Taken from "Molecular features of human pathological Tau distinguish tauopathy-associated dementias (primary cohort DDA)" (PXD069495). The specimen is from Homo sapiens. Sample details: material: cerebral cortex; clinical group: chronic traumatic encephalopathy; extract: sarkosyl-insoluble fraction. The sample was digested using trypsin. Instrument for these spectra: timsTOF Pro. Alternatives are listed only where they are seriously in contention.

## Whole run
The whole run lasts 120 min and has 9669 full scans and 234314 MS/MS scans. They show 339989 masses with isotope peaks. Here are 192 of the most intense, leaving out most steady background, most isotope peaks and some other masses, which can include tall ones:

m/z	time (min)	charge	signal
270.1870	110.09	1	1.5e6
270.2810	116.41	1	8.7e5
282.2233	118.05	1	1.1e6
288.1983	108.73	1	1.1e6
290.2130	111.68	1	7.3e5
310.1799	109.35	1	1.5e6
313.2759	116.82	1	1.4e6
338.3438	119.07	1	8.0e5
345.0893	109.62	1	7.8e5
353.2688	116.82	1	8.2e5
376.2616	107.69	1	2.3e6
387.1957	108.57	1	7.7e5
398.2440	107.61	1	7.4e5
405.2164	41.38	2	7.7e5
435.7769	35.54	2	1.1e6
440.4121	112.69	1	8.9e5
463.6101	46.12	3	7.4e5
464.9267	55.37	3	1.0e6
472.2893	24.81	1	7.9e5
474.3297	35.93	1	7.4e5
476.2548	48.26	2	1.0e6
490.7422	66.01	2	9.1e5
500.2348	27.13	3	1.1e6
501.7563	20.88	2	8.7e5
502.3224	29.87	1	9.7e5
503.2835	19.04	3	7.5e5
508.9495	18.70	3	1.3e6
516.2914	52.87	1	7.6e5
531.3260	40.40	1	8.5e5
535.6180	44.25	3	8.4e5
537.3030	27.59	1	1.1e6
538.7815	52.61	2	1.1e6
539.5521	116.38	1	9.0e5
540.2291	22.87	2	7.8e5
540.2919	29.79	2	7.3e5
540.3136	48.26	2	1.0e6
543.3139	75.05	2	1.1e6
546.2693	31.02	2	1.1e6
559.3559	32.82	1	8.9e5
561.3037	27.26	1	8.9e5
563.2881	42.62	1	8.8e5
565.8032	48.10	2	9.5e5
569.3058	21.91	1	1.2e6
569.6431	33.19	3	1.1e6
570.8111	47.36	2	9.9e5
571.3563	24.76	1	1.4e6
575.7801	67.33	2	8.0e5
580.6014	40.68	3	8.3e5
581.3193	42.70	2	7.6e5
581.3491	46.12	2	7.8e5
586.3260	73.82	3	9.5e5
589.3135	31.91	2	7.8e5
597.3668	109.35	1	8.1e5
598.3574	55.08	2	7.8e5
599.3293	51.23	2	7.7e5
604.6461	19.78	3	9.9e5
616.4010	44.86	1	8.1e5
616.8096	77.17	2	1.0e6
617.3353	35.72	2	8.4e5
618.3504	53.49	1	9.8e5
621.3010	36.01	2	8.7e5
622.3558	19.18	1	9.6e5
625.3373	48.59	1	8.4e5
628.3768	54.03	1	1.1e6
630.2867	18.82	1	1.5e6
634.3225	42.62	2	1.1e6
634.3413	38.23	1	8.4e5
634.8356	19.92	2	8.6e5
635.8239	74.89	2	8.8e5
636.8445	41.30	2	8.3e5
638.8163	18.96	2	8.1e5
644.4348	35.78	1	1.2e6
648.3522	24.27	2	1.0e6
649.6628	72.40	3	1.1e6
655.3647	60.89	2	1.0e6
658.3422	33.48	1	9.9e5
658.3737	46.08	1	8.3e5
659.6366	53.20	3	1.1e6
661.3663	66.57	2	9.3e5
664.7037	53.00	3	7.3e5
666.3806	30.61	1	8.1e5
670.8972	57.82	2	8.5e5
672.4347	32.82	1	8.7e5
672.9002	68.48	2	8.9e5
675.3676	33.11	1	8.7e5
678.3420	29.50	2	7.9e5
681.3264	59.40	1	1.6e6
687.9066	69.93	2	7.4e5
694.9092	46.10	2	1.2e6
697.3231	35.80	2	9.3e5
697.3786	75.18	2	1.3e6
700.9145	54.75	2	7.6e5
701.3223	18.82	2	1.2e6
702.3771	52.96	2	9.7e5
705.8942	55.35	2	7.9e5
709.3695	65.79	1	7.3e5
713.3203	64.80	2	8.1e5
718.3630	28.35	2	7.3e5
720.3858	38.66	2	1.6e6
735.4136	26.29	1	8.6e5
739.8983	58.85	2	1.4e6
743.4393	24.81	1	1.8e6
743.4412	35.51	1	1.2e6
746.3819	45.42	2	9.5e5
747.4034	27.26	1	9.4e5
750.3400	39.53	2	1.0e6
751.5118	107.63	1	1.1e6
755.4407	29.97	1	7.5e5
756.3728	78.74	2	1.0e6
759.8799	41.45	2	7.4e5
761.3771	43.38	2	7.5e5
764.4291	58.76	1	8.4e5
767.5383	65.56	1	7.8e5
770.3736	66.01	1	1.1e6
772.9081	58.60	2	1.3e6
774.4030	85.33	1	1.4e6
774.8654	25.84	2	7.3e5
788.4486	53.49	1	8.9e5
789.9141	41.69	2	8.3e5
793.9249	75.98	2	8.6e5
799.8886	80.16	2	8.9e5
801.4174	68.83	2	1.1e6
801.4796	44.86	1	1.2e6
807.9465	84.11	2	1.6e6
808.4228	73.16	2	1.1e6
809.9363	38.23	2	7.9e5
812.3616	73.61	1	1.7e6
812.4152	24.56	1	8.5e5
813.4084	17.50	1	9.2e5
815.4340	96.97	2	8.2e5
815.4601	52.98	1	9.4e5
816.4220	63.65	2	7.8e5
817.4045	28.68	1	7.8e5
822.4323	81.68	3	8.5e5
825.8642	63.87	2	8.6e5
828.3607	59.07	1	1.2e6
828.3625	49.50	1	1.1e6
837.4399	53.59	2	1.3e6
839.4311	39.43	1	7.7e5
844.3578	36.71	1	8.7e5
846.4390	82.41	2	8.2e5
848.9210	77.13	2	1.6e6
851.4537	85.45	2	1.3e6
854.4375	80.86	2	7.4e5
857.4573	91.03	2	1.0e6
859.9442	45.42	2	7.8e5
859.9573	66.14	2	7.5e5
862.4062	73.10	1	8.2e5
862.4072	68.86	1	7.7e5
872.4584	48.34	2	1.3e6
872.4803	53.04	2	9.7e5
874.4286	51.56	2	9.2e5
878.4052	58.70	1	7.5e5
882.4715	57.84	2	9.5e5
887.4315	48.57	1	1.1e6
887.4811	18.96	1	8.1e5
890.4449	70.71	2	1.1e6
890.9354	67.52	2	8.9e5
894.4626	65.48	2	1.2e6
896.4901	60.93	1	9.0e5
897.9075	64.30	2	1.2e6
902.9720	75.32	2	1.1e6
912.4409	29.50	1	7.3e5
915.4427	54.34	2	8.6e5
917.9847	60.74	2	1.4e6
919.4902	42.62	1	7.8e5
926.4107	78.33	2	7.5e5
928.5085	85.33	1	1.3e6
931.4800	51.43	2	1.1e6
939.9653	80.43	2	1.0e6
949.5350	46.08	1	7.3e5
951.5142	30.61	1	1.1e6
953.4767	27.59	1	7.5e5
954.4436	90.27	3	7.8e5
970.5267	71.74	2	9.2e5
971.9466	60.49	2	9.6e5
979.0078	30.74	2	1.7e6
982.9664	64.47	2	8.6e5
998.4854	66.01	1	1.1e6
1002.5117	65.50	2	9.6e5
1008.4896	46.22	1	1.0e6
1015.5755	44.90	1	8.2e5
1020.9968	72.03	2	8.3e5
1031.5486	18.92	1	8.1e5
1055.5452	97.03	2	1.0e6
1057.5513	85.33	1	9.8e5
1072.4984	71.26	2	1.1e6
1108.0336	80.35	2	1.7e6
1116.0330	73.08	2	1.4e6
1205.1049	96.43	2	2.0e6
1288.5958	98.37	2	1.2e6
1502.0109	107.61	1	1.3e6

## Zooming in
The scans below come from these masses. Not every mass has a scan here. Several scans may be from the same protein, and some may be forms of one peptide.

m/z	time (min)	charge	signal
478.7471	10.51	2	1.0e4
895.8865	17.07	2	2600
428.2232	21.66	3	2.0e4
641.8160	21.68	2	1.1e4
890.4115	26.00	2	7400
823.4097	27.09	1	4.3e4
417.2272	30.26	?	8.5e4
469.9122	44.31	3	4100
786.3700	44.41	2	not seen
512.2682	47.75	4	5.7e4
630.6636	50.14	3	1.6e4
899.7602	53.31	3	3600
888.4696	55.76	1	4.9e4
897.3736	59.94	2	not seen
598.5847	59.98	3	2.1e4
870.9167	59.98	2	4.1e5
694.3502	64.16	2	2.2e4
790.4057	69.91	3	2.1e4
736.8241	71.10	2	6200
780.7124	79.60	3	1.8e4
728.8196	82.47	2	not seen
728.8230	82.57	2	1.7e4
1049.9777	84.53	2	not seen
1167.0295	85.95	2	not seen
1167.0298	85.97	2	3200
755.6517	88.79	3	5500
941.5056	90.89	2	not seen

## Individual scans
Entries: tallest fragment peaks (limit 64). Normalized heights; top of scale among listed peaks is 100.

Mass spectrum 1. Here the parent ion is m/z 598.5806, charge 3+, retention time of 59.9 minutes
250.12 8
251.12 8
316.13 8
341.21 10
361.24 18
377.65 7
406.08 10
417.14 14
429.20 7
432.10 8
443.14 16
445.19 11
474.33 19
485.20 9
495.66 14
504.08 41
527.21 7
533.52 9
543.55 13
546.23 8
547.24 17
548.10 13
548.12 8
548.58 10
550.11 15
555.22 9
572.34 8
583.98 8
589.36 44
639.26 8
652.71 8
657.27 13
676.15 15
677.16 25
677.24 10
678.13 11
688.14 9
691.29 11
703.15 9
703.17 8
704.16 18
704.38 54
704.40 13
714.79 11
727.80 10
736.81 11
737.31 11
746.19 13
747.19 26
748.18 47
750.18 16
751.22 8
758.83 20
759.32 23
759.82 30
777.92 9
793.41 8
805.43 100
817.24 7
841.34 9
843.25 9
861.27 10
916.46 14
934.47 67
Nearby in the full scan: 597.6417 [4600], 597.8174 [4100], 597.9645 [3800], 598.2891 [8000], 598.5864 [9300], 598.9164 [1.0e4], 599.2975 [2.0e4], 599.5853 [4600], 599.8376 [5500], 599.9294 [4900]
Match: NYTDEAIETDDLTIK with an iron(III) ion in place of three protons (+52.911 Da) (unlocalised) (90%)
Protein: Proteasome subunit alpha type-7 (PSMA7, O14818)
Matched peaks:
361.24 y3
474.33 y4
589.36 y5
704.38 y6
805.43 y7
934.47 y8
758.83 y13²⁺
676.15 b5
747.19 b6
572.34 y5-NH3
916.46 y8-H2O
843.25 b7-NH3
250.12 a2
445.19 internal TDDL
759.32 y13²⁺+i
759.82 y13²⁺+2i

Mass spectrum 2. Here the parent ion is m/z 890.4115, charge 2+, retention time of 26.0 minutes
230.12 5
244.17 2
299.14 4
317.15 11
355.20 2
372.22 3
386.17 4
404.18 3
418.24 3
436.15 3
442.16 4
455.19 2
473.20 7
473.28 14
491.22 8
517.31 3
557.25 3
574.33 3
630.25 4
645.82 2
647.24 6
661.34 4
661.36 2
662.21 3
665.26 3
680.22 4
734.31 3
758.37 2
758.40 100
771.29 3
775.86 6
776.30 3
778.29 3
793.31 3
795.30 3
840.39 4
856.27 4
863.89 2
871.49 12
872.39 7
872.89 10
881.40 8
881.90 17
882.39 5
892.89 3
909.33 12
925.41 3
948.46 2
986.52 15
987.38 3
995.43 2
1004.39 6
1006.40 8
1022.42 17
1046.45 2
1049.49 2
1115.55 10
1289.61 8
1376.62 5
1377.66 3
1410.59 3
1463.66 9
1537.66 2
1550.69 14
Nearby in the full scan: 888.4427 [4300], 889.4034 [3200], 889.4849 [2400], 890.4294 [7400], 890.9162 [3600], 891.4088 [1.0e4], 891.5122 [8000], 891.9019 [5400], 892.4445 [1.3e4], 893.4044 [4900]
Match: TQSSSC(+71.04)EDLPSTTQPK (99%)
Protein: a variant or close relative of Peripheral plasma membrane protein CASK (CASK, O14936)
Matched peaks:
244.17 y2
372.22 y3
473.28 y4
574.33 y5
661.34 y6
758.40 y7
871.49 y8
986.52 y9
1115.55 y10
1289.61 y11
1376.62 y12
1463.66 y13
1550.69 y14
775.86 y14²⁺
230.12 b2
317.15 b3
404.18 b4
491.22 b5
665.26 b6
909.33 b8
1022.42 b9
355.20 y3-NH3
299.14 b3-H2O
386.17 b4-H2O
473.20 b5-H2O
647.24 b6-H2O
776.30 b7-H2O
1004.39 b9-H2O
881.40 parent-H2O²⁺
881.90 parent-NH3²⁺
436.15 internal SSSC(+71.04)

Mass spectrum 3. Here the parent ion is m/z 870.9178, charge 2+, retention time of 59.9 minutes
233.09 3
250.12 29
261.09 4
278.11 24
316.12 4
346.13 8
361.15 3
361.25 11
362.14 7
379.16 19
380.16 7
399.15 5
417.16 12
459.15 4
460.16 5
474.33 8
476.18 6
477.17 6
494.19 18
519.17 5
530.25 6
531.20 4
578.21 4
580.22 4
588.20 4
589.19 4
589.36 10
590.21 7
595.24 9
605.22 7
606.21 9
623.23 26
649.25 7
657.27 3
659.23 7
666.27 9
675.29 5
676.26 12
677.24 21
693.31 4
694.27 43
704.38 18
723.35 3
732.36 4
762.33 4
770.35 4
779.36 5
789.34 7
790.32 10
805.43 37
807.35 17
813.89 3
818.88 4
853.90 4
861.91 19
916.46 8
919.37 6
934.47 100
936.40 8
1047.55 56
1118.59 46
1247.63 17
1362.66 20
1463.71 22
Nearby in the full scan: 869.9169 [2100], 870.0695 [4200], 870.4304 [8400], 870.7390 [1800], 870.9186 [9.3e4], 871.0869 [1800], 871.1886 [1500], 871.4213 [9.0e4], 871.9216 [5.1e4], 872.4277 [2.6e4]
Against scan 1, this peptide measures about 52.90 Da lighter. Shared peaks include scan 1's y3, y4, y5, y6, y7 and y8. Shifted by that mass, divided by the ion's charge: scan 1's b5 to 623.23, y13²⁺ to 732.36.
Match: NYTDEAIETDDLTIK (99%)
Protein: Proteasome subunit alpha type-7 (PSMA7, O14818)
Matched peaks:
361.25 y3
474.33 y4
589.36 y5
704.38 y6
805.43 y7
934.47 y8
1047.55 y9
1118.59 y10
1247.63 y11
1362.66 y12
1463.71 y13
732.36 y13²⁺
813.89 y14²⁺
278.11 b2
379.16 b3
494.19 b4
623.23 b5
694.27 b6
807.35 b7
936.40 b8
916.46 y8-H2O
723.35 y13-H2O²⁺
261.09 b2-NH3
361.15 b3-H2O
476.18 b4-H2O
605.22 b5-H2O
606.21 b5-NH3
676.26 b6-H2O
677.24 b6-NH3
789.34 b7-H2O
790.32 b7-NH3
919.37 b8-NH3
250.12 a2
595.24 a5
666.27 a6
779.36 a7
861.91 parent-H2O²⁺
346.13 internal TDE
417.16 internal TDEA

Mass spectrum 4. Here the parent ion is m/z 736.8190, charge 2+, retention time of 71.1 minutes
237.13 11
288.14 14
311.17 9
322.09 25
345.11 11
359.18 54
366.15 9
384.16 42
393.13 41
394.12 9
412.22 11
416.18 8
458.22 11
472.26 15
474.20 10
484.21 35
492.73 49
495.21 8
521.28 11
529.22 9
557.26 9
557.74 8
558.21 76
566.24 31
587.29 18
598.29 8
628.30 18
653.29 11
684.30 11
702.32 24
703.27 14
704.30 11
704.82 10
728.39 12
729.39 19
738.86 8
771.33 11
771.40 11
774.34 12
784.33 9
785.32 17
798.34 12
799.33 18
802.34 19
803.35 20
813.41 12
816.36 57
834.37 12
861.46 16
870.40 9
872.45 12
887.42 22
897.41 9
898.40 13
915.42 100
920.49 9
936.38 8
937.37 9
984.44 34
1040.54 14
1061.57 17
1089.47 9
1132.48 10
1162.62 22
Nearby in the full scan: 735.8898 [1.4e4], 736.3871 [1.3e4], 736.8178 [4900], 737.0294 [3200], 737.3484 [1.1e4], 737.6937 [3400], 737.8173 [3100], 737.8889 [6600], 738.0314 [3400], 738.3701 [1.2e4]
Match: IC(+71.04)ALDDNVC(+71.04)M(+15.99)AF (99%)
Protein: Proteasome subunit alpha type-7 (PSMA7, O14818)
Matched peaks:
384.16 y3
558.21 y4
288.14 b2
359.18 b3
472.26 b4
587.29 b5
702.32 b6
816.36 b7
915.42 b8
1089.47 b9
366.15 y3-H2O
937.37 y8-CH4SO
798.34 b7-H2O
799.33 b7-NH3
897.41 b8-H2O
898.40 b8-NH3
704.82 parent-CH4SO²⁺
322.09 internal C(+71.04)M(+15.99)
345.11 internal DDN
393.13 internal C(+71.04)M(+15.99)A
474.20 internal C(+71.04)ALD

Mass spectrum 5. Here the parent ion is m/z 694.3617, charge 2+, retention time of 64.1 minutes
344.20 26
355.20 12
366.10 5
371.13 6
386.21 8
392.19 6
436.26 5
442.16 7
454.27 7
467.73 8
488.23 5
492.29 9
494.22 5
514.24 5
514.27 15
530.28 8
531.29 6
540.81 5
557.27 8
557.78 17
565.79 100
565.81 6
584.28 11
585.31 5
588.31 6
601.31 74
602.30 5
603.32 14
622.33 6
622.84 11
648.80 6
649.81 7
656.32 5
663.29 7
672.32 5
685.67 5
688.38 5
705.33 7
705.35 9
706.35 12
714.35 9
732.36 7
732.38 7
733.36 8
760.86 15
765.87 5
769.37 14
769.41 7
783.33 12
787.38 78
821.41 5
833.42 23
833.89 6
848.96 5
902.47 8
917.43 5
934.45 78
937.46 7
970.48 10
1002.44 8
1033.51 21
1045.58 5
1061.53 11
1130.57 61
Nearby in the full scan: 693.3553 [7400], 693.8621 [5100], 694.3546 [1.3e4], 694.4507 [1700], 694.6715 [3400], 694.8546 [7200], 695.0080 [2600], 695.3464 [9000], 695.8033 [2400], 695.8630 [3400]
Match: GSIPVFWSQRPN (99%)
Protein: Phosphatidylinositol-3-phosphatase SAC1 (SACM1L, Q9NTJ5)
Matched peaks:
386.21 y3
514.27 y4
601.31 y5
787.38 y6
934.45 y7
467.73 y7²⁺
1033.51 y8
1130.57 y9
565.79 y9²⁺
622.33 y10²⁺
355.20 b4
454.27 b5
584.28 y5-NH3
769.37 y6-H2O
917.43 y7-NH3
557.27 y9-NH3²⁺
436.26 b5-H2O
769.41 b7-H2O
344.20 internal PVF
530.28 internal PVFW

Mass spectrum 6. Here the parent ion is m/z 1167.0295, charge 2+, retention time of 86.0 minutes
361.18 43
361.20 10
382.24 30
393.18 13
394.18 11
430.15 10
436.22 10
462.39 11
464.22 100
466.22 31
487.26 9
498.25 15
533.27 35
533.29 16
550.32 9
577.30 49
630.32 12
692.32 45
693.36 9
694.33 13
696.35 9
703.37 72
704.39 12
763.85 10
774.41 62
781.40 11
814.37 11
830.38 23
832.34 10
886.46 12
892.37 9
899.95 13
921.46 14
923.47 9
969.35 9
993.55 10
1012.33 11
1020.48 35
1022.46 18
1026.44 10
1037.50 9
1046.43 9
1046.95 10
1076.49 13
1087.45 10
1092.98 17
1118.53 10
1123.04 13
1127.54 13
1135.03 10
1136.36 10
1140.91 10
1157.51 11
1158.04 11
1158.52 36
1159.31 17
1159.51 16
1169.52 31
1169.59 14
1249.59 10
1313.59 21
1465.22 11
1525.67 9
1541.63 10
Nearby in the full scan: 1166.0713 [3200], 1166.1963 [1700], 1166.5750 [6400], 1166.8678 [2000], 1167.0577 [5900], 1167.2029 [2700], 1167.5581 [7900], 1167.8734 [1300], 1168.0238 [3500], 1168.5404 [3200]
Match: KIC(+47.98)ALDDNVC(+71.04)M(+15.99)AFAGLTADAR (70%)
Protein: Proteasome subunit alpha type-7 (PSMA7, O14818), if the peptide is right
Matched peaks:
361.18 y3
533.27 y5
703.37 y7
774.41 y8
1313.59 y12
763.85 y14²⁺
1046.43 y19²⁺
393.18 b3
464.22 b4
577.30 b5
692.32 b6
1020.48 b9
1249.59 y12-CH4SO
1541.63 b13-H2O
436.22 a4
1135.03 parent-CH4SO²⁺
1158.04 parent-H2O²⁺
1158.52 parent-NH3²⁺

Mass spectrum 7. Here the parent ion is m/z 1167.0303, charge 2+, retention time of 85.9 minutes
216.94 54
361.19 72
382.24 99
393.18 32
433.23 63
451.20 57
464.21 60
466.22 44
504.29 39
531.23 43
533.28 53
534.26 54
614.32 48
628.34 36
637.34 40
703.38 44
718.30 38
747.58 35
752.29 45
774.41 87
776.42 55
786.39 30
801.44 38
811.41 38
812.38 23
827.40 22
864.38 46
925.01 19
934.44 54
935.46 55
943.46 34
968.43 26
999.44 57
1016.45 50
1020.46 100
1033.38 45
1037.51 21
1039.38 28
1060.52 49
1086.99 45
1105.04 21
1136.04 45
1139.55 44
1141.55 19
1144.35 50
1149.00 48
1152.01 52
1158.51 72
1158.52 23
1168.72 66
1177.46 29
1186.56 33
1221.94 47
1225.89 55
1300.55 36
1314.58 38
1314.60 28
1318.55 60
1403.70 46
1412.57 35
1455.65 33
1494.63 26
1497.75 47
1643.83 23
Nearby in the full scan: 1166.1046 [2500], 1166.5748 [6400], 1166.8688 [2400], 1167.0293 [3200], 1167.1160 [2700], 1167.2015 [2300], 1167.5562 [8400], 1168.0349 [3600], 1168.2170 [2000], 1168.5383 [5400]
Match: KIC(+47.98)ALDDNVC(+71.04)M(+15.99)AFAGLTADAR (30%)
Protein: Proteasome subunit alpha type-7 (PSMA7, O14818), if the peptide is right
Matched peaks:
361.19 y3
533.28 y5
703.38 y7
774.41 y8
1139.55 y11
393.18 b3
464.21 b4
1020.46 b9
1412.57 b12
628.34 y6-H2O
812.38 y15-H2O²⁺
1158.52 parent-NH3²⁺

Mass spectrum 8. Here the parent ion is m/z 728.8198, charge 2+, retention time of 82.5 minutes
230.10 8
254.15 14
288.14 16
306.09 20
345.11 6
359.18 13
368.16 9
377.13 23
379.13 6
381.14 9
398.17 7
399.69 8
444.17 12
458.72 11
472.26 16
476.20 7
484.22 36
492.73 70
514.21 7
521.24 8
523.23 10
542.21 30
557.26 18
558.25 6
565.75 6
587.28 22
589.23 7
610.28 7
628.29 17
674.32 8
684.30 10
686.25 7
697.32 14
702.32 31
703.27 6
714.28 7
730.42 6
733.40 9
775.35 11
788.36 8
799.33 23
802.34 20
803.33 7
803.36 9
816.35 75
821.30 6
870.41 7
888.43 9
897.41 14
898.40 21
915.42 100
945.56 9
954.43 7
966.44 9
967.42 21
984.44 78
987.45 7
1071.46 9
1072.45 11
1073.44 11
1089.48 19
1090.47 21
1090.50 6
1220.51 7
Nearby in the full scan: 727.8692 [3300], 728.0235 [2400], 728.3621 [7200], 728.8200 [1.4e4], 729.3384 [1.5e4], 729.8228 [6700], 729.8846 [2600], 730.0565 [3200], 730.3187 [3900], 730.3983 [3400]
Against scan 4, the neutral mass is about 16.00 Da lighter. Shared peaks include scan 4's b2, b3, b4, b5, b6, b7, b8 and b9. Shifted by that mass: that scan's y3 to 368.16, y4 to 542.21.
Match: IC(+71.04)ALDDNVC(+71.04)MAF (99%)
Protein: Proteasome subunit alpha type-7 (PSMA7, O14818)
Matched peaks:
368.16 y3
542.21 y4
288.14 b2
359.18 b3
472.26 b4
587.28 b5
702.32 b6
816.35 b7
915.42 b8
1089.48 b9
1220.51 b10
684.30 b6-H2O
799.33 b7-NH3
897.41 b8-H2O
898.40 b8-NH3
1071.46 b9-H2O
1072.45 b9-NH3
674.32 a6
788.36 a7
306.09 internal C(+71.04)M
345.11 internal DDN
377.13 internal C(+71.04)MA
444.17 internal DDNV

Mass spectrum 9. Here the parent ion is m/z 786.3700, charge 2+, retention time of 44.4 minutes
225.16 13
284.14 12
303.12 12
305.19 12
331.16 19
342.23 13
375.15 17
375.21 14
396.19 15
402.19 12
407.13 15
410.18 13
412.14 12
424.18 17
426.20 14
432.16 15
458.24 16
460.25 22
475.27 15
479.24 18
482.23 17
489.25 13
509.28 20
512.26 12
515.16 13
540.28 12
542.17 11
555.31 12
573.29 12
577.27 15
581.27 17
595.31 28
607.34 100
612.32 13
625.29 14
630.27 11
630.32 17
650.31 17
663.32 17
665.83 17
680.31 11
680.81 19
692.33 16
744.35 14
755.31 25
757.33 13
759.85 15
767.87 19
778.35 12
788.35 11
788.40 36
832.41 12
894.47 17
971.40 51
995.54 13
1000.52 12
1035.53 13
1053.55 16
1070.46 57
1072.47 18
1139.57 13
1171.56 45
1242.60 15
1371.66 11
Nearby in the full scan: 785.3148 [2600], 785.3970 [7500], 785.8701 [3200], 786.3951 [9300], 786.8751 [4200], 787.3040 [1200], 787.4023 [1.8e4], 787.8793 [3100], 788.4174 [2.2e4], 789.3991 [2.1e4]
Match: C(+71.04)QESGTC(+71.04)IPLSYK via the M+1 peak (75%)
Protein: Sortilin-related receptor (SORL1, Q92673), if the peptide is right
Matched peaks:
607.34 y5
894.47 y7
995.54 y8
1139.57 y10
303.12 b2
432.16 b3
489.25 y8-H2O²⁺
1035.53 y9-NH3

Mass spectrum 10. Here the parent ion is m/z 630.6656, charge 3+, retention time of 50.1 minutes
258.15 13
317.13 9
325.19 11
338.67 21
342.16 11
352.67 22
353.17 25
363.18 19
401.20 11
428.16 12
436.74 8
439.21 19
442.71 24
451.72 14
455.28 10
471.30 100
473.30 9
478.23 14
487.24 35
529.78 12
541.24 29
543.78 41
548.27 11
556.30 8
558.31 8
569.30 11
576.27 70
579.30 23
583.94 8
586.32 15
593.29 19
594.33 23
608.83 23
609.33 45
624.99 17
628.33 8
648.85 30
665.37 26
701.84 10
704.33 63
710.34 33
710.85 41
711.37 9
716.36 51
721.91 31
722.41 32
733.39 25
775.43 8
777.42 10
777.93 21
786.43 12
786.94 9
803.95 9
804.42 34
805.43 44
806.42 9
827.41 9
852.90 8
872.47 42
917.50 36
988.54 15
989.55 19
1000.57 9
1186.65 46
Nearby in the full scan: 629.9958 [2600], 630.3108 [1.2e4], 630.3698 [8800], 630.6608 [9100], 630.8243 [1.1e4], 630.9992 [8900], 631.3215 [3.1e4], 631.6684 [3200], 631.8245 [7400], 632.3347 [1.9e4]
Match: HGFPHQPTALAFDPVQK (99%)
Protein: Syntaxin-binding protein 5-like (STXBP5L, Q9Y2K9)
Matched peaks:
471.30 y4
586.32 y5
733.39 y6
804.42 y7
917.50 y8
988.54 y9
1186.65 y11
342.16 b3
439.21 b4
576.27 b5
704.33 b6
352.67 b6²⁺
401.20 b7²⁺
451.72 b8²⁺
487.24 b9²⁺
543.78 b10²⁺
579.30 b11²⁺
710.34 b13²⁺
258.15 y2-NH3
569.30 y5-NH3
716.36 y6-NH3
786.43 y7-H2O
648.85 y12-H2O²⁺
442.71 b8-H2O²⁺
478.23 b9-H2O²⁺
701.84 b13-NH3²⁺
548.27 a5
624.99 parent-NH3³⁺
325.19 internal PVQ
363.18 internal PHQ
710.85 b13²⁺+i

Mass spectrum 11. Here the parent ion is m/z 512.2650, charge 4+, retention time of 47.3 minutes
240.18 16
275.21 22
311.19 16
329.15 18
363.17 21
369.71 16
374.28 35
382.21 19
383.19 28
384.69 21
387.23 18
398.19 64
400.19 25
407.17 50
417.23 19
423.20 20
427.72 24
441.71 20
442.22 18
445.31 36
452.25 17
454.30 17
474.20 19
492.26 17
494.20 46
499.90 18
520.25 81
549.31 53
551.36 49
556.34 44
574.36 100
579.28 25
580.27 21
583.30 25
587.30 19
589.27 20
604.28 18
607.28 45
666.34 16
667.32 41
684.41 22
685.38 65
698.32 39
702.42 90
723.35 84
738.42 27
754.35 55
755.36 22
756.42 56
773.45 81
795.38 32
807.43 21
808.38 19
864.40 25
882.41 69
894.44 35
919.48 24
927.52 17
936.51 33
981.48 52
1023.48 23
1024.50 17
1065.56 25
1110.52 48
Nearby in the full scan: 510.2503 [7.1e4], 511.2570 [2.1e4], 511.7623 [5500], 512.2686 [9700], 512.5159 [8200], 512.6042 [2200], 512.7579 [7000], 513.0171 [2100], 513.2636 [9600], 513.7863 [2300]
Match: SPDGHLFQVEYAQEAVKK (99%)
Protein: Proteasome subunit alpha type-7 (PSMA7, O14818) (or a close relative)
Matched peaks:
275.21 y2
374.28 y3
445.31 y4
574.36 y5
702.42 y6
773.45 y7
387.23 y7²⁺
936.51 y8
1065.56 y9
494.20 b5
607.28 b6
754.35 b7
882.41 b8
441.71 b8²⁺
981.48 b9
1110.52 b10
556.34 y5-H2O
684.41 y6-H2O
685.38 y6-NH3
756.42 y7-NH3
919.48 y8-NH3
589.27 b6-H2O
864.40 b8-H2O
329.15 internal AQE
363.17 internal YAQ
400.19 internal AQEA
407.17 internal PDGH
423.20 internal DGHL
520.25 internal PDGHL
667.32 internal PDGHLF

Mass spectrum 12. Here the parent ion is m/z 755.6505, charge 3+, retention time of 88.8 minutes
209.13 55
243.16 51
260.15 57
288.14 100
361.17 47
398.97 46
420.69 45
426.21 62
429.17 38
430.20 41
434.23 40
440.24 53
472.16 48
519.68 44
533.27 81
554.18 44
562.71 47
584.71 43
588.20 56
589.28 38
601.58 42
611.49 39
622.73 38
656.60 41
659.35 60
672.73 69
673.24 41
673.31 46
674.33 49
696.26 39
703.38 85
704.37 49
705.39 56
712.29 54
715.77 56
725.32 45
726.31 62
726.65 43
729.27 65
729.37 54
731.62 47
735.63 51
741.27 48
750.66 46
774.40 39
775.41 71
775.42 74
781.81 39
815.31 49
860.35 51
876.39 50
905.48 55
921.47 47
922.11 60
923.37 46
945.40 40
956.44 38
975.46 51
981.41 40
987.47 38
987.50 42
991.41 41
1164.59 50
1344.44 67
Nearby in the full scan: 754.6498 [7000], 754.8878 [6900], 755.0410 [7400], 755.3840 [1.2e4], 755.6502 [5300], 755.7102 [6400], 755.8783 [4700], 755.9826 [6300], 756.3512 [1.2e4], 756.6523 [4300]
Match: IC(+71.04)ALDDNVC(+71.04)MAFAGLTADAR with an iron(III) ion in place of three protons (+52.911 Da); the site is not settled (40%)
Protein: Proteasome subunit alpha type-7 (PSMA7, O14818), if the peptide is right
Matched peaks:
533.27 y5
703.38 y7
774.40 y8
921.47 y9
288.14 b2
1344.44 b11
260.15 a2

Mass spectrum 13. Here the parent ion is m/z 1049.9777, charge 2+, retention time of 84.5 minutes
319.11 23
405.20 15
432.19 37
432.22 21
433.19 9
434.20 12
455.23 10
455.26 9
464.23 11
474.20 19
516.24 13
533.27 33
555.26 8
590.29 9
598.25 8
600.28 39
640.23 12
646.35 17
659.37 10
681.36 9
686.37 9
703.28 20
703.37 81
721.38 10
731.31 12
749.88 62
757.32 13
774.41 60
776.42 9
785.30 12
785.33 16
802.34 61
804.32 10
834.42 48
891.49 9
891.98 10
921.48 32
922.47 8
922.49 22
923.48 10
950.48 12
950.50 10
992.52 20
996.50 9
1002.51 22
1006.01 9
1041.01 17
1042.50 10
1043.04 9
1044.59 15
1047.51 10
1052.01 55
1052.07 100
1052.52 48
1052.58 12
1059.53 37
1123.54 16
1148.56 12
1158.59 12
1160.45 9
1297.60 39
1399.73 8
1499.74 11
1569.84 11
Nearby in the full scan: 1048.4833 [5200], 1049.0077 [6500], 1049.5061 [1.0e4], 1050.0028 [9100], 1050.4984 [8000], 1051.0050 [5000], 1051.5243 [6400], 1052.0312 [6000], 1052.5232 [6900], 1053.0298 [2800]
Match: C(+71.04)ALDDNVC(+71.04)MAFAGLTADAR (99%)
Protein: Proteasome subunit alpha type-7 (PSMA7, O14818)
Matched peaks:
432.22 y4
533.27 y5
646.35 y6
703.37 y7
774.41 y8
921.48 y9
992.52 y10
1123.54 y11
1297.60 y12
474.20 b4
703.28 b6
802.34 b7
516.24 y5-NH3
785.30 b7-NH3
1160.45 b10-H2O

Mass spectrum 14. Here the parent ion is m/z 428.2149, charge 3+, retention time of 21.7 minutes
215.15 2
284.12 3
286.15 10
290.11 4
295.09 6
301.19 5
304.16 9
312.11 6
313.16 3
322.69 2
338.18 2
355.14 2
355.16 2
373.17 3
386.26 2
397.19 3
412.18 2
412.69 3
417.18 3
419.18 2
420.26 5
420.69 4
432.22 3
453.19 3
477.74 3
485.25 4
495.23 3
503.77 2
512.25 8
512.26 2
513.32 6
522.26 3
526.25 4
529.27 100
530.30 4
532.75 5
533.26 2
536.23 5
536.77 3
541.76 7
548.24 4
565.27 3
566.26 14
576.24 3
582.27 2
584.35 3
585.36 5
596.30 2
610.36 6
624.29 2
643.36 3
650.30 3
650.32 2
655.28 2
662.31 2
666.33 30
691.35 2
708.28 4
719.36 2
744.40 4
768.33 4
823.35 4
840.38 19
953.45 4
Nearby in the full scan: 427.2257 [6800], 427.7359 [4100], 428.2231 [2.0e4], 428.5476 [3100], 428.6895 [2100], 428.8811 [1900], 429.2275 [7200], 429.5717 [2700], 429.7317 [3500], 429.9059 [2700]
Match: SLEIC(+71.04)HPQER (99%)
Protein: Acyl-coenzyme A thioesterase 9, mitochondrial (ACOT9, Q9Y305)
Matched peaks:
304.16 y2
432.22 y3
529.27 y4
666.33 y5
840.38 y6
420.69 y6²⁺
541.76 y8²⁺
286.15 y2-H2O
512.25 y4-NH3
823.35 y6-NH3
412.18 y6-NH3²⁺
532.75 y8-H2O²⁺
284.12 internal C(+71.04)H-CO
312.11 internal C(+71.04)H
355.16 internal PQE
417.18 internal EIC(+71.04)

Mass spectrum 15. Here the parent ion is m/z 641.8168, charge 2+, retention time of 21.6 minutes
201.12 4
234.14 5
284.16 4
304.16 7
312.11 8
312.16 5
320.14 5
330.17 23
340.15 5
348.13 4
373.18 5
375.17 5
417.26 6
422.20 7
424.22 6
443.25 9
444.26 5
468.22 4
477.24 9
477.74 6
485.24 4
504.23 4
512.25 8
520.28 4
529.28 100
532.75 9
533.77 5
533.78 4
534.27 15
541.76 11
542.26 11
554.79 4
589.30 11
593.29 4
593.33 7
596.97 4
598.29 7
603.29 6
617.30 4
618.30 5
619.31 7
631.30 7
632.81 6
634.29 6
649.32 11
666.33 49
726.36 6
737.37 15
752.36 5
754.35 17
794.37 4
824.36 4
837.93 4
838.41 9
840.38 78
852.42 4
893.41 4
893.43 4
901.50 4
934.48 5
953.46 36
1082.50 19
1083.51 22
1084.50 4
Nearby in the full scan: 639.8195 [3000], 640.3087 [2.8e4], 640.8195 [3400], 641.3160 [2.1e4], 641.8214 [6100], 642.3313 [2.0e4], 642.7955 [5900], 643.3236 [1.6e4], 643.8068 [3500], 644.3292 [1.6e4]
The same neutral mass as scan 14, at another charge and at about the same time. The peaks in common include scan 14's y2, y4, y5, y6 and y8²⁺.
Match: SLEIC(+71.04)HPQER (99%)
Protein: Acyl-coenzyme A thioesterase 9, mitochondrial (ACOT9, Q9Y305)
Matched peaks:
304.16 y2
529.28 y4
666.33 y5
840.38 y6
953.46 y7
477.24 y7²⁺
1082.50 y8
541.76 y8²⁺
598.29 y9²⁺
201.12 b2
330.17 b3
443.25 b4
617.30 b5
754.35 b6
512.25 y4-NH3
468.22 y7-H2O²⁺
532.75 y8-H2O²⁺
589.30 y9-H2O²⁺
312.16 b3-H2O
632.81 parent-H2O²⁺
312.11 internal C(+71.04)H
542.26 y8²⁺+i
1083.51 y8+i

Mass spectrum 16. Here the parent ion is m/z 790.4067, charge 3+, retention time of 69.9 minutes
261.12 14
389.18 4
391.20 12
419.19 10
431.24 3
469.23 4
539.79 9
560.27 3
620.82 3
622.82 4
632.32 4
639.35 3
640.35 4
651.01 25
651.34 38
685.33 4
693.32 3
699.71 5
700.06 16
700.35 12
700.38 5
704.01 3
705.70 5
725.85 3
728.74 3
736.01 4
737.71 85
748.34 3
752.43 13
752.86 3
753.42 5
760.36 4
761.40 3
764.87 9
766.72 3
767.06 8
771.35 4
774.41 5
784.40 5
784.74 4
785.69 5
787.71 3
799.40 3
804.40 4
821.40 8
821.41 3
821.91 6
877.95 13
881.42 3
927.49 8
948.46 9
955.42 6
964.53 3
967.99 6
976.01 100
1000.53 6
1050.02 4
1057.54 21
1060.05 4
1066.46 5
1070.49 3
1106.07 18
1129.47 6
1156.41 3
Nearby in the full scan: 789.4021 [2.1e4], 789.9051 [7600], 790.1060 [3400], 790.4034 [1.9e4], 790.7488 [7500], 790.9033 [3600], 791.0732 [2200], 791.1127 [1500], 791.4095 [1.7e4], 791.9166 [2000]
Match: ASPYPVILSLENHC(+71.04)TLEQQR (99%)
Protein: 1-phosphatidylinositol 4,5-bisphosphate phosphodiesterase delta-1 (PLCD1, P51178)
Matched peaks:
431.24 y3
560.27 y4
774.41 y6
948.46 y7
764.87 y12²⁺
821.41 y13²⁺
877.95 y14²⁺
927.49 y15²⁺
976.01 y16²⁺
1057.54 y17²⁺
1106.07 y18²⁺
737.71 y18³⁺
766.72 y19³⁺
419.19 b4
391.20 a4
784.40 parent-H2O³⁺
767.06 y19³⁺+i
821.91 y13²⁺+i

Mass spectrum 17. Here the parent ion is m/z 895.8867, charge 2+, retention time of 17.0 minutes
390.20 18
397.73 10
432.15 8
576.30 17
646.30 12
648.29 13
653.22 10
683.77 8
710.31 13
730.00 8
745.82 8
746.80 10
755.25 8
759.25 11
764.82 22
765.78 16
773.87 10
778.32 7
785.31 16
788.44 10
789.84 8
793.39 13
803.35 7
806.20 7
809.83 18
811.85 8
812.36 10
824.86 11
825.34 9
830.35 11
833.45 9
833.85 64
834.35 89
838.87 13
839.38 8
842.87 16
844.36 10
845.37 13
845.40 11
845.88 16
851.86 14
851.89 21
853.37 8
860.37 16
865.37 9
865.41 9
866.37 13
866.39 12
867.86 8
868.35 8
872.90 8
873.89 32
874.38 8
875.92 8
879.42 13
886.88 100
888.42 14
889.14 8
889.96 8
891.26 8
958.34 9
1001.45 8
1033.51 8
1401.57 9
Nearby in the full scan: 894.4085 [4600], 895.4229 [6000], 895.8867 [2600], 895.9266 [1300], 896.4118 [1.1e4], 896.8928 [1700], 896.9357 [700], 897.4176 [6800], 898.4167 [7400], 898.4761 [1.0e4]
Match: no confident match

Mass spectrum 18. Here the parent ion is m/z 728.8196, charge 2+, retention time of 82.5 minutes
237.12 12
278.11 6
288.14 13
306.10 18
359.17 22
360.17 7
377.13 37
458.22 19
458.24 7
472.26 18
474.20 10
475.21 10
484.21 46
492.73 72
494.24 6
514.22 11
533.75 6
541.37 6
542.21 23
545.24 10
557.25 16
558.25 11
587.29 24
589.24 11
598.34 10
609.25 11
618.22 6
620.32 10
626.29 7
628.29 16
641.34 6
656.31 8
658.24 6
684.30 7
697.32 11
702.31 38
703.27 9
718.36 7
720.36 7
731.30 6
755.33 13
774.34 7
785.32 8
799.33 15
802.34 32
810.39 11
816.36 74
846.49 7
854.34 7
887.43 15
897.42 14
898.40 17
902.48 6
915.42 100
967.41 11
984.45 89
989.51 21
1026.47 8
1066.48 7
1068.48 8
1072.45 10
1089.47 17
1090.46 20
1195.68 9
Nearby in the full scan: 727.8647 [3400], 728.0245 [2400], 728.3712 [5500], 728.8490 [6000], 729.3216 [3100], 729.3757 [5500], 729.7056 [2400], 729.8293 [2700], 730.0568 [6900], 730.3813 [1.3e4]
The same precursor as scan 8 and at about the same time. The peaks in common include that scan's b3, b4, b5, b6, b7, b8, b9 and y4.
Match: IC(+71.04)ALDDNVC(+71.04)MAF (99%)
Protein: Proteasome subunit alpha type-7 (PSMA7, O14818)
Matched peaks:
237.12 y2
542.21 y4
755.33 y6
288.14 b2
359.17 b3
472.26 b4
587.29 b5
702.31 b6
816.36 b7
915.42 b8
1089.47 b9
684.30 b6-H2O
799.33 b7-NH3
897.42 b8-H2O
898.40 b8-NH3
1072.45 b9-NH3
887.43 a8
377.13 internal C(+71.04)MA

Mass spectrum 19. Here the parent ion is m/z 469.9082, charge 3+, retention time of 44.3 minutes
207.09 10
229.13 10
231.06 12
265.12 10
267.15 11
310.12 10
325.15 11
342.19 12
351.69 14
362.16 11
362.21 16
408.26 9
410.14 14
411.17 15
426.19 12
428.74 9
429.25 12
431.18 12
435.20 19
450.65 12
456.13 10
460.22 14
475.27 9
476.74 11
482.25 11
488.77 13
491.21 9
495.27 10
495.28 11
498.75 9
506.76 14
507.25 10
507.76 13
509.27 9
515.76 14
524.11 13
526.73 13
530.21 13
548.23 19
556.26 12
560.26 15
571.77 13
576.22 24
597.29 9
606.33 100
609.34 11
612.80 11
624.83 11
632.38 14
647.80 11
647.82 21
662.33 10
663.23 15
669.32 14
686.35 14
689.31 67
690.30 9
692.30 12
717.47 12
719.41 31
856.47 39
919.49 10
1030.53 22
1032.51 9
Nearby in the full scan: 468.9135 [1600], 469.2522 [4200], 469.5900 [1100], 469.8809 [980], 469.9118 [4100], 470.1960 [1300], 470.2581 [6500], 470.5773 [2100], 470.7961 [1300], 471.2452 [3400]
Match: ITYC(+71.04)HLPFQSK (99%)
Protein: Syntaxin-binding protein 5-like (STXBP5L, Q9Y2K9)
Matched peaks:
362.21 y3
509.27 y4
606.33 y5
719.41 y6
856.47 y7
428.74 y7²⁺
515.76 y8²⁺
597.29 y9²⁺
647.82 y10²⁺
689.31 b5
351.69 y6-NH3²⁺
506.76 y8-H2O²⁺
507.25 y8-NH3²⁺
460.22 internal PFQS
495.27 internal HLPF
576.22 internal TYC(+71.04)H
507.76 y8-NH3²⁺+i

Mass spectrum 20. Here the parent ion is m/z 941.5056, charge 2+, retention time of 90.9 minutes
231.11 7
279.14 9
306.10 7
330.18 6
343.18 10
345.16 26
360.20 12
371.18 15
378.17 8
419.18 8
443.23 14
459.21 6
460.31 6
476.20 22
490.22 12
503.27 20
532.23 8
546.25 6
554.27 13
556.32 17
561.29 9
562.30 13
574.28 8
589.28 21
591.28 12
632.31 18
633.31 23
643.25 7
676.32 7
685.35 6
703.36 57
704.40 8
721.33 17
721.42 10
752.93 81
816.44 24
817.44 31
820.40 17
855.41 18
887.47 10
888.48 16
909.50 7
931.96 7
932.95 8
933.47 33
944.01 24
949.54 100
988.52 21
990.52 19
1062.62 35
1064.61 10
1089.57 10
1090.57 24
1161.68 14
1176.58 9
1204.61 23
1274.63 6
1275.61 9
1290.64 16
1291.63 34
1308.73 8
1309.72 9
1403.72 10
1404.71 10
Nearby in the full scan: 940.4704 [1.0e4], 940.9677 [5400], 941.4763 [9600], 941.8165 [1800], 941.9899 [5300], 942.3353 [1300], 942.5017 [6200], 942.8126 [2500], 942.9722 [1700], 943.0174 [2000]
Match: FTEPVM(+15.99)VLPSGTFLSLK (99%)
Protein: Syntaxin-binding protein 5-like (STXBP5L, Q9Y2K9)
Matched peaks:
460.31 y4
949.54 y9
1062.62 y10
1161.68 y11
1308.73 y12
704.40 y13²⁺
752.93 y14²⁺
817.44 y15²⁺
378.17 b3
574.28 b5
721.33 b6
820.40 b7
933.47 b8
1275.61 b12
231.11 b2-H2O
1404.71 b13-H2O
909.50 parent-CH4SO²⁺
360.20 internal M(+15.99)VL
443.23 internal PVM(+15.99)V
556.32 internal PVM(+15.99)VL
Further peaks fit a co-eluting peptide: AVC(+71.04)MLSNTTAIAEAWAR [z=2] - b3 345.16, b4 476.20, y4 503.27, b5 589.28, y5 632.31, b6 676.32, y7 816.44, y8 887.47, y9 988.52, y10 1089.57, b11 1176.58, y12 1290.64, y13 1403.72

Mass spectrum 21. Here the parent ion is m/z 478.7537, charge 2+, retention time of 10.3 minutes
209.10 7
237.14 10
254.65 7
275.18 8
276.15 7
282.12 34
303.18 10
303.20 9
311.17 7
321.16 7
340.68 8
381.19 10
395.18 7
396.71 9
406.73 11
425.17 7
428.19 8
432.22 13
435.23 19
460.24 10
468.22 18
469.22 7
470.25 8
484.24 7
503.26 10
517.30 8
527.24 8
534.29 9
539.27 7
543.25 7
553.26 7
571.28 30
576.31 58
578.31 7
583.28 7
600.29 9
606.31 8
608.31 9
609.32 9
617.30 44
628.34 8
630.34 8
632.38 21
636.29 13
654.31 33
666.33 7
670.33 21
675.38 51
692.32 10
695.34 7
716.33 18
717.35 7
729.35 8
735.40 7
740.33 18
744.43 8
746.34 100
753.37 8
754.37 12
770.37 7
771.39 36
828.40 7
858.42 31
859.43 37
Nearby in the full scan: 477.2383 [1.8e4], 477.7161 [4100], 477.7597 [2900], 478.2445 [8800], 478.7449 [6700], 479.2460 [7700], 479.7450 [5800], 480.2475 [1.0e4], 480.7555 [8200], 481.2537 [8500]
Match: SGHVSWVGK (99%)
Protein: Acyl-coenzyme A thioesterase 9, mitochondrial (ACOT9, Q9Y305)
Matched peaks:
303.20 y3
576.31 y5
675.38 y6
406.73 y7²⁺
435.23 y8²⁺
282.12 b3
381.19 b4
468.22 b5
654.31 b6
753.37 b7
636.29 b6-H2O

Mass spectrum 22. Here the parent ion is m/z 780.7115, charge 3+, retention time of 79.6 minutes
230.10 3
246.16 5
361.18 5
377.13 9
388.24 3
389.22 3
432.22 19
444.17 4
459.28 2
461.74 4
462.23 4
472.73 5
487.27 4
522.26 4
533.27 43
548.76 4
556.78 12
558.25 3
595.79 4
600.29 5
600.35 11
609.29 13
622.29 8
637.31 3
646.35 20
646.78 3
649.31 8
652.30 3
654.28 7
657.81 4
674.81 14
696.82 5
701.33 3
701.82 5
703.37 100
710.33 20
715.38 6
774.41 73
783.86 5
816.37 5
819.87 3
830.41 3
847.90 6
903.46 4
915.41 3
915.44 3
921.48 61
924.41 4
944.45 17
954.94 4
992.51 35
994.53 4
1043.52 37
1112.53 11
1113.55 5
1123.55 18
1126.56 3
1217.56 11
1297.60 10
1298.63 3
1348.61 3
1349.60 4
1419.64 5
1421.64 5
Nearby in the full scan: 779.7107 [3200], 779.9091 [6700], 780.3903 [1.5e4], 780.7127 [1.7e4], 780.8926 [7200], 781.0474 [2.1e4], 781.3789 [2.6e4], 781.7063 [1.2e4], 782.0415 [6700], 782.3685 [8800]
Against scan 13, this peptide measures about 241.17 Da heavier. Shared peaks include that scan's y5, y6, y7, y8, y9, y10, y11 and y12. Moved by the same mass: that scan's b4 to 715.38 (b6 here), b6 to 944.45 (b8 here), b7 to 1043.52 (b9 here).
Match: KIC(+71.04)ALDDNVC(+71.04)MAFAGLTADAR (99%)
Protein: Proteasome subunit alpha type-7 (PSMA7, O14818)
Matched peaks:
246.16 y2
361.18 y3
432.22 y4
533.27 y5
646.35 y6
703.37 y7
774.41 y8
921.48 y9
992.51 y10
1123.55 y11
1297.60 y12
649.31 y12²⁺
487.27 b4
600.35 b5
715.38 b6
830.41 b7
944.45 b8
472.73 b8²⁺
1043.52 b9
522.26 b9²⁺
1217.56 b10
609.29 b10²⁺
1348.61 b11
674.81 b11²⁺
1419.64 b12
710.33 b12²⁺
783.86 b13²⁺
847.90 b15²⁺
954.94 b17²⁺
903.46 y9-H2O
701.33 b12-H2O²⁺
388.24 a3
459.28 a4
389.22 internal FAGL
444.17 internal DDNV
1349.60 b11+i

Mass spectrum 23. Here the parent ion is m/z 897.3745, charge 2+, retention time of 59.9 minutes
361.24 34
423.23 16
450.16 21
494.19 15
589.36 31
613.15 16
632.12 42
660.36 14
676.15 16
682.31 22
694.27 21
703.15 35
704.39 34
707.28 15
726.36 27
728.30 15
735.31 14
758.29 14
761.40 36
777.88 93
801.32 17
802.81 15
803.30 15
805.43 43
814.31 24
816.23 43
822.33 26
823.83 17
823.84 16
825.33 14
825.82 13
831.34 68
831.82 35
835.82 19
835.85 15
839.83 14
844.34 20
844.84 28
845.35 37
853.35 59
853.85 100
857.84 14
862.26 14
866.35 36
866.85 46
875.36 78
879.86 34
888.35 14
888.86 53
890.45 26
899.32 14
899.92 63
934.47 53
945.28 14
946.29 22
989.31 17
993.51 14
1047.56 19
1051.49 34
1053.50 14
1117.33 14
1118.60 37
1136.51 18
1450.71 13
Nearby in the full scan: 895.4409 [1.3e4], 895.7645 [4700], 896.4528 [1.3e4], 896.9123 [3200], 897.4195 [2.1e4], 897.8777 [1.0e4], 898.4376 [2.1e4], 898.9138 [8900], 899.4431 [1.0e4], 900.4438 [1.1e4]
Same neutral mass as scan 1, at another charge and at about the same time. A modification may sit on another residue here, which would move the fragments between the two sites. The peaks in common include that scan's b5, y3, y5, y6, y7 and y8.
Match: NYTDEAIETDDLTIK + an iron(III) ion in place of three protons (+52.911 Da) (site open) (90%)
Protein: Proteasome subunit alpha type-7 (PSMA7, O14818)
Matched peaks:
361.24 y3
589.36 y5
704.39 y6
805.43 y7
934.47 y8
1047.56 y9
1118.60 y10
494.19 b4
676.15 b5
989.31 b8
831.34 y14-H2O²⁺
831.82 y14-NH3²⁺
888.35 parent-H2O²⁺
888.86 parent-NH3²⁺

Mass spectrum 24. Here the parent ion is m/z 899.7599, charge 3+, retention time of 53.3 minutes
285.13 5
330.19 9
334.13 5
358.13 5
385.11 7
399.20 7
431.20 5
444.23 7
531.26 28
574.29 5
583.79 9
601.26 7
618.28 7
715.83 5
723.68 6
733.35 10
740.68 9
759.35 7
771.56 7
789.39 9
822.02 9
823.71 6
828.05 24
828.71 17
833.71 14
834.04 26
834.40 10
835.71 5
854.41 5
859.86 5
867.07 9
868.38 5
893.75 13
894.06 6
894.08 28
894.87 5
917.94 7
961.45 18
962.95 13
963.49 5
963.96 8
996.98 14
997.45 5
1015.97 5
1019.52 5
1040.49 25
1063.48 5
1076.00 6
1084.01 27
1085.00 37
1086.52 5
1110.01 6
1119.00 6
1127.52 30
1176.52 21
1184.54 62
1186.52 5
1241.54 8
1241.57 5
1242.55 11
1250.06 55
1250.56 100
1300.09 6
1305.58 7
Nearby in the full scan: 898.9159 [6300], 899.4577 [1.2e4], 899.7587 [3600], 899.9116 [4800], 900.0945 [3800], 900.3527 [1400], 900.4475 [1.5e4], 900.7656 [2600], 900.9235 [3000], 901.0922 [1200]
Match: VVMNSSSASQEIGDHQYTIIC(+71.04)SEK (90%)
Protein: Syntaxin-binding protein 5-like (STXBP5L, Q9Y2K9)
Matched peaks:
789.39 y13²⁺
917.94 y15²⁺
961.45 y16²⁺
996.98 y17²⁺
1040.49 y18²⁺
1084.01 y19²⁺
1127.52 y20²⁺
1184.54 y21²⁺
1250.06 y22²⁺
833.71 y22³⁺
330.19 b3
444.23 b4
531.26 b5
618.28 b6
1119.00 y20-NH3²⁺
1241.54 y22-NH3²⁺
601.26 b6-NH3
759.35 b8-NH3
1015.97 b19-NH3²⁺
893.75 parent-H2O³⁺
894.08 parent-NH3³⁺
834.04 y22³⁺+i
1250.56 y22²⁺+i

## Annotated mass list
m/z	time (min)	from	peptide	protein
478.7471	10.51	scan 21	SGHVSWVGK	ACOT9
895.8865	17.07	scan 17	unknown	-
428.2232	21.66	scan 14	SLEIC(+71.04)HPQER	ACOT9
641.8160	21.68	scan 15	SLEIC(+71.04)HPQER	ACOT9
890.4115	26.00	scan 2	TQSSSC(+71.04)EDLPSTTQPK	a variant or close relative of CASK
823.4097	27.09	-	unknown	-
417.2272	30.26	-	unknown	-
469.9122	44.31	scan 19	ITYC(+71.04)HLPFQSK	STXBP5L
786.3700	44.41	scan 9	C(+71.04)QESGTC(+71.04)IPLSYK via the M+1 peak (uncertain)	SORL1, if the peptide is right
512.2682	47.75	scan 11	SPDGHLFQVEYAQEAVKK	PSMA7 (or a close relative)
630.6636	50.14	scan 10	HGFPHQPTALAFDPVQK	STXBP5L
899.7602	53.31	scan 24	VVMNSSSASQEIGDHQYTIIC(+71.04)SEK	STXBP5L
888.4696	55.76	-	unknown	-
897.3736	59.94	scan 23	NYTDEAIETDDLTIK + an iron(III) ion in place of three protons (+52.911 Da) (site open)	PSMA7
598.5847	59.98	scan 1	NYTDEAIETDDLTIK, carrying an iron(III) ion in place of three protons (+52.911 Da) at an undetermined site	PSMA7
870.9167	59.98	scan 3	NYTDEAIETDDLTIK	PSMA7
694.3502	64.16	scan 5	GSIPVFWSQRPN	SACM1L
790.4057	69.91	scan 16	ASPYPVILSLENHC(+71.04)TLEQQR	PLCD1
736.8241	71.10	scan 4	IC(+71.04)ALDDNVC(+71.04)M(+15.99)AF	PSMA7
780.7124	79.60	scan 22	KIC(+71.04)ALDDNVC(+71.04)MAFAGLTADAR	PSMA7
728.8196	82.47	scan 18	IC(+71.04)ALDDNVC(+71.04)MAF	PSMA7
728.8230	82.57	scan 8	IC(+71.04)ALDDNVC(+71.04)MAF	PSMA7
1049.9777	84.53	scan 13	C(+71.04)ALDDNVC(+71.04)MAFAGLTADAR	PSMA7
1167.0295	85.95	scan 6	KIC(+47.98)ALDDNVC(+71.04)M(+15.99)AFAGLTADAR (uncertain)	PSMA7, if the peptide is right
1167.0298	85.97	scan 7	KIC(+47.98)ALDDNVC(+71.04)M(+15.99)AFAGLTADAR (only a guess)	PSMA7, if the peptide is right
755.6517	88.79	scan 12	IC(+71.04)ALDDNVC(+71.04)MAFAGLTADAR and an iron(III) ion in place of three protons (+52.911 Da), position not fixed by the fragments (only a guess)	PSMA7, if the peptide is right
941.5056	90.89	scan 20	FTEPVM(+15.99)VLPSGTFLSLK	STXBP5L

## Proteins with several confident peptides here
- Scans 1, 3, 4, 8, 11, 13, 18, 22 and 23: 5 peptides of Proteasome subunit alpha type-7 (PSMA7, O14818). These scans cover residues 11-28, 61-81 and 175-189 of its 248 residues. 1 of the peptides could also come from a close relative. Scans 6, 7 and 12 may belong here too.
- Scans 10, 19, 20 and 24: 4 peptides of Syntaxin-binding protein 5-like (STXBP5L, Q9Y2K9). These scans cover residues 67-83, 158-168, 877-893 and 933-956 of its 1186 residues.
- Scans 14, 15 and 21: 2 peptides of Acyl-coenzyme A thioesterase 9, mitochondrial (ACOT9, Q9Y305). These scans cover residues 168-176 and 295-304 of its 439 residues.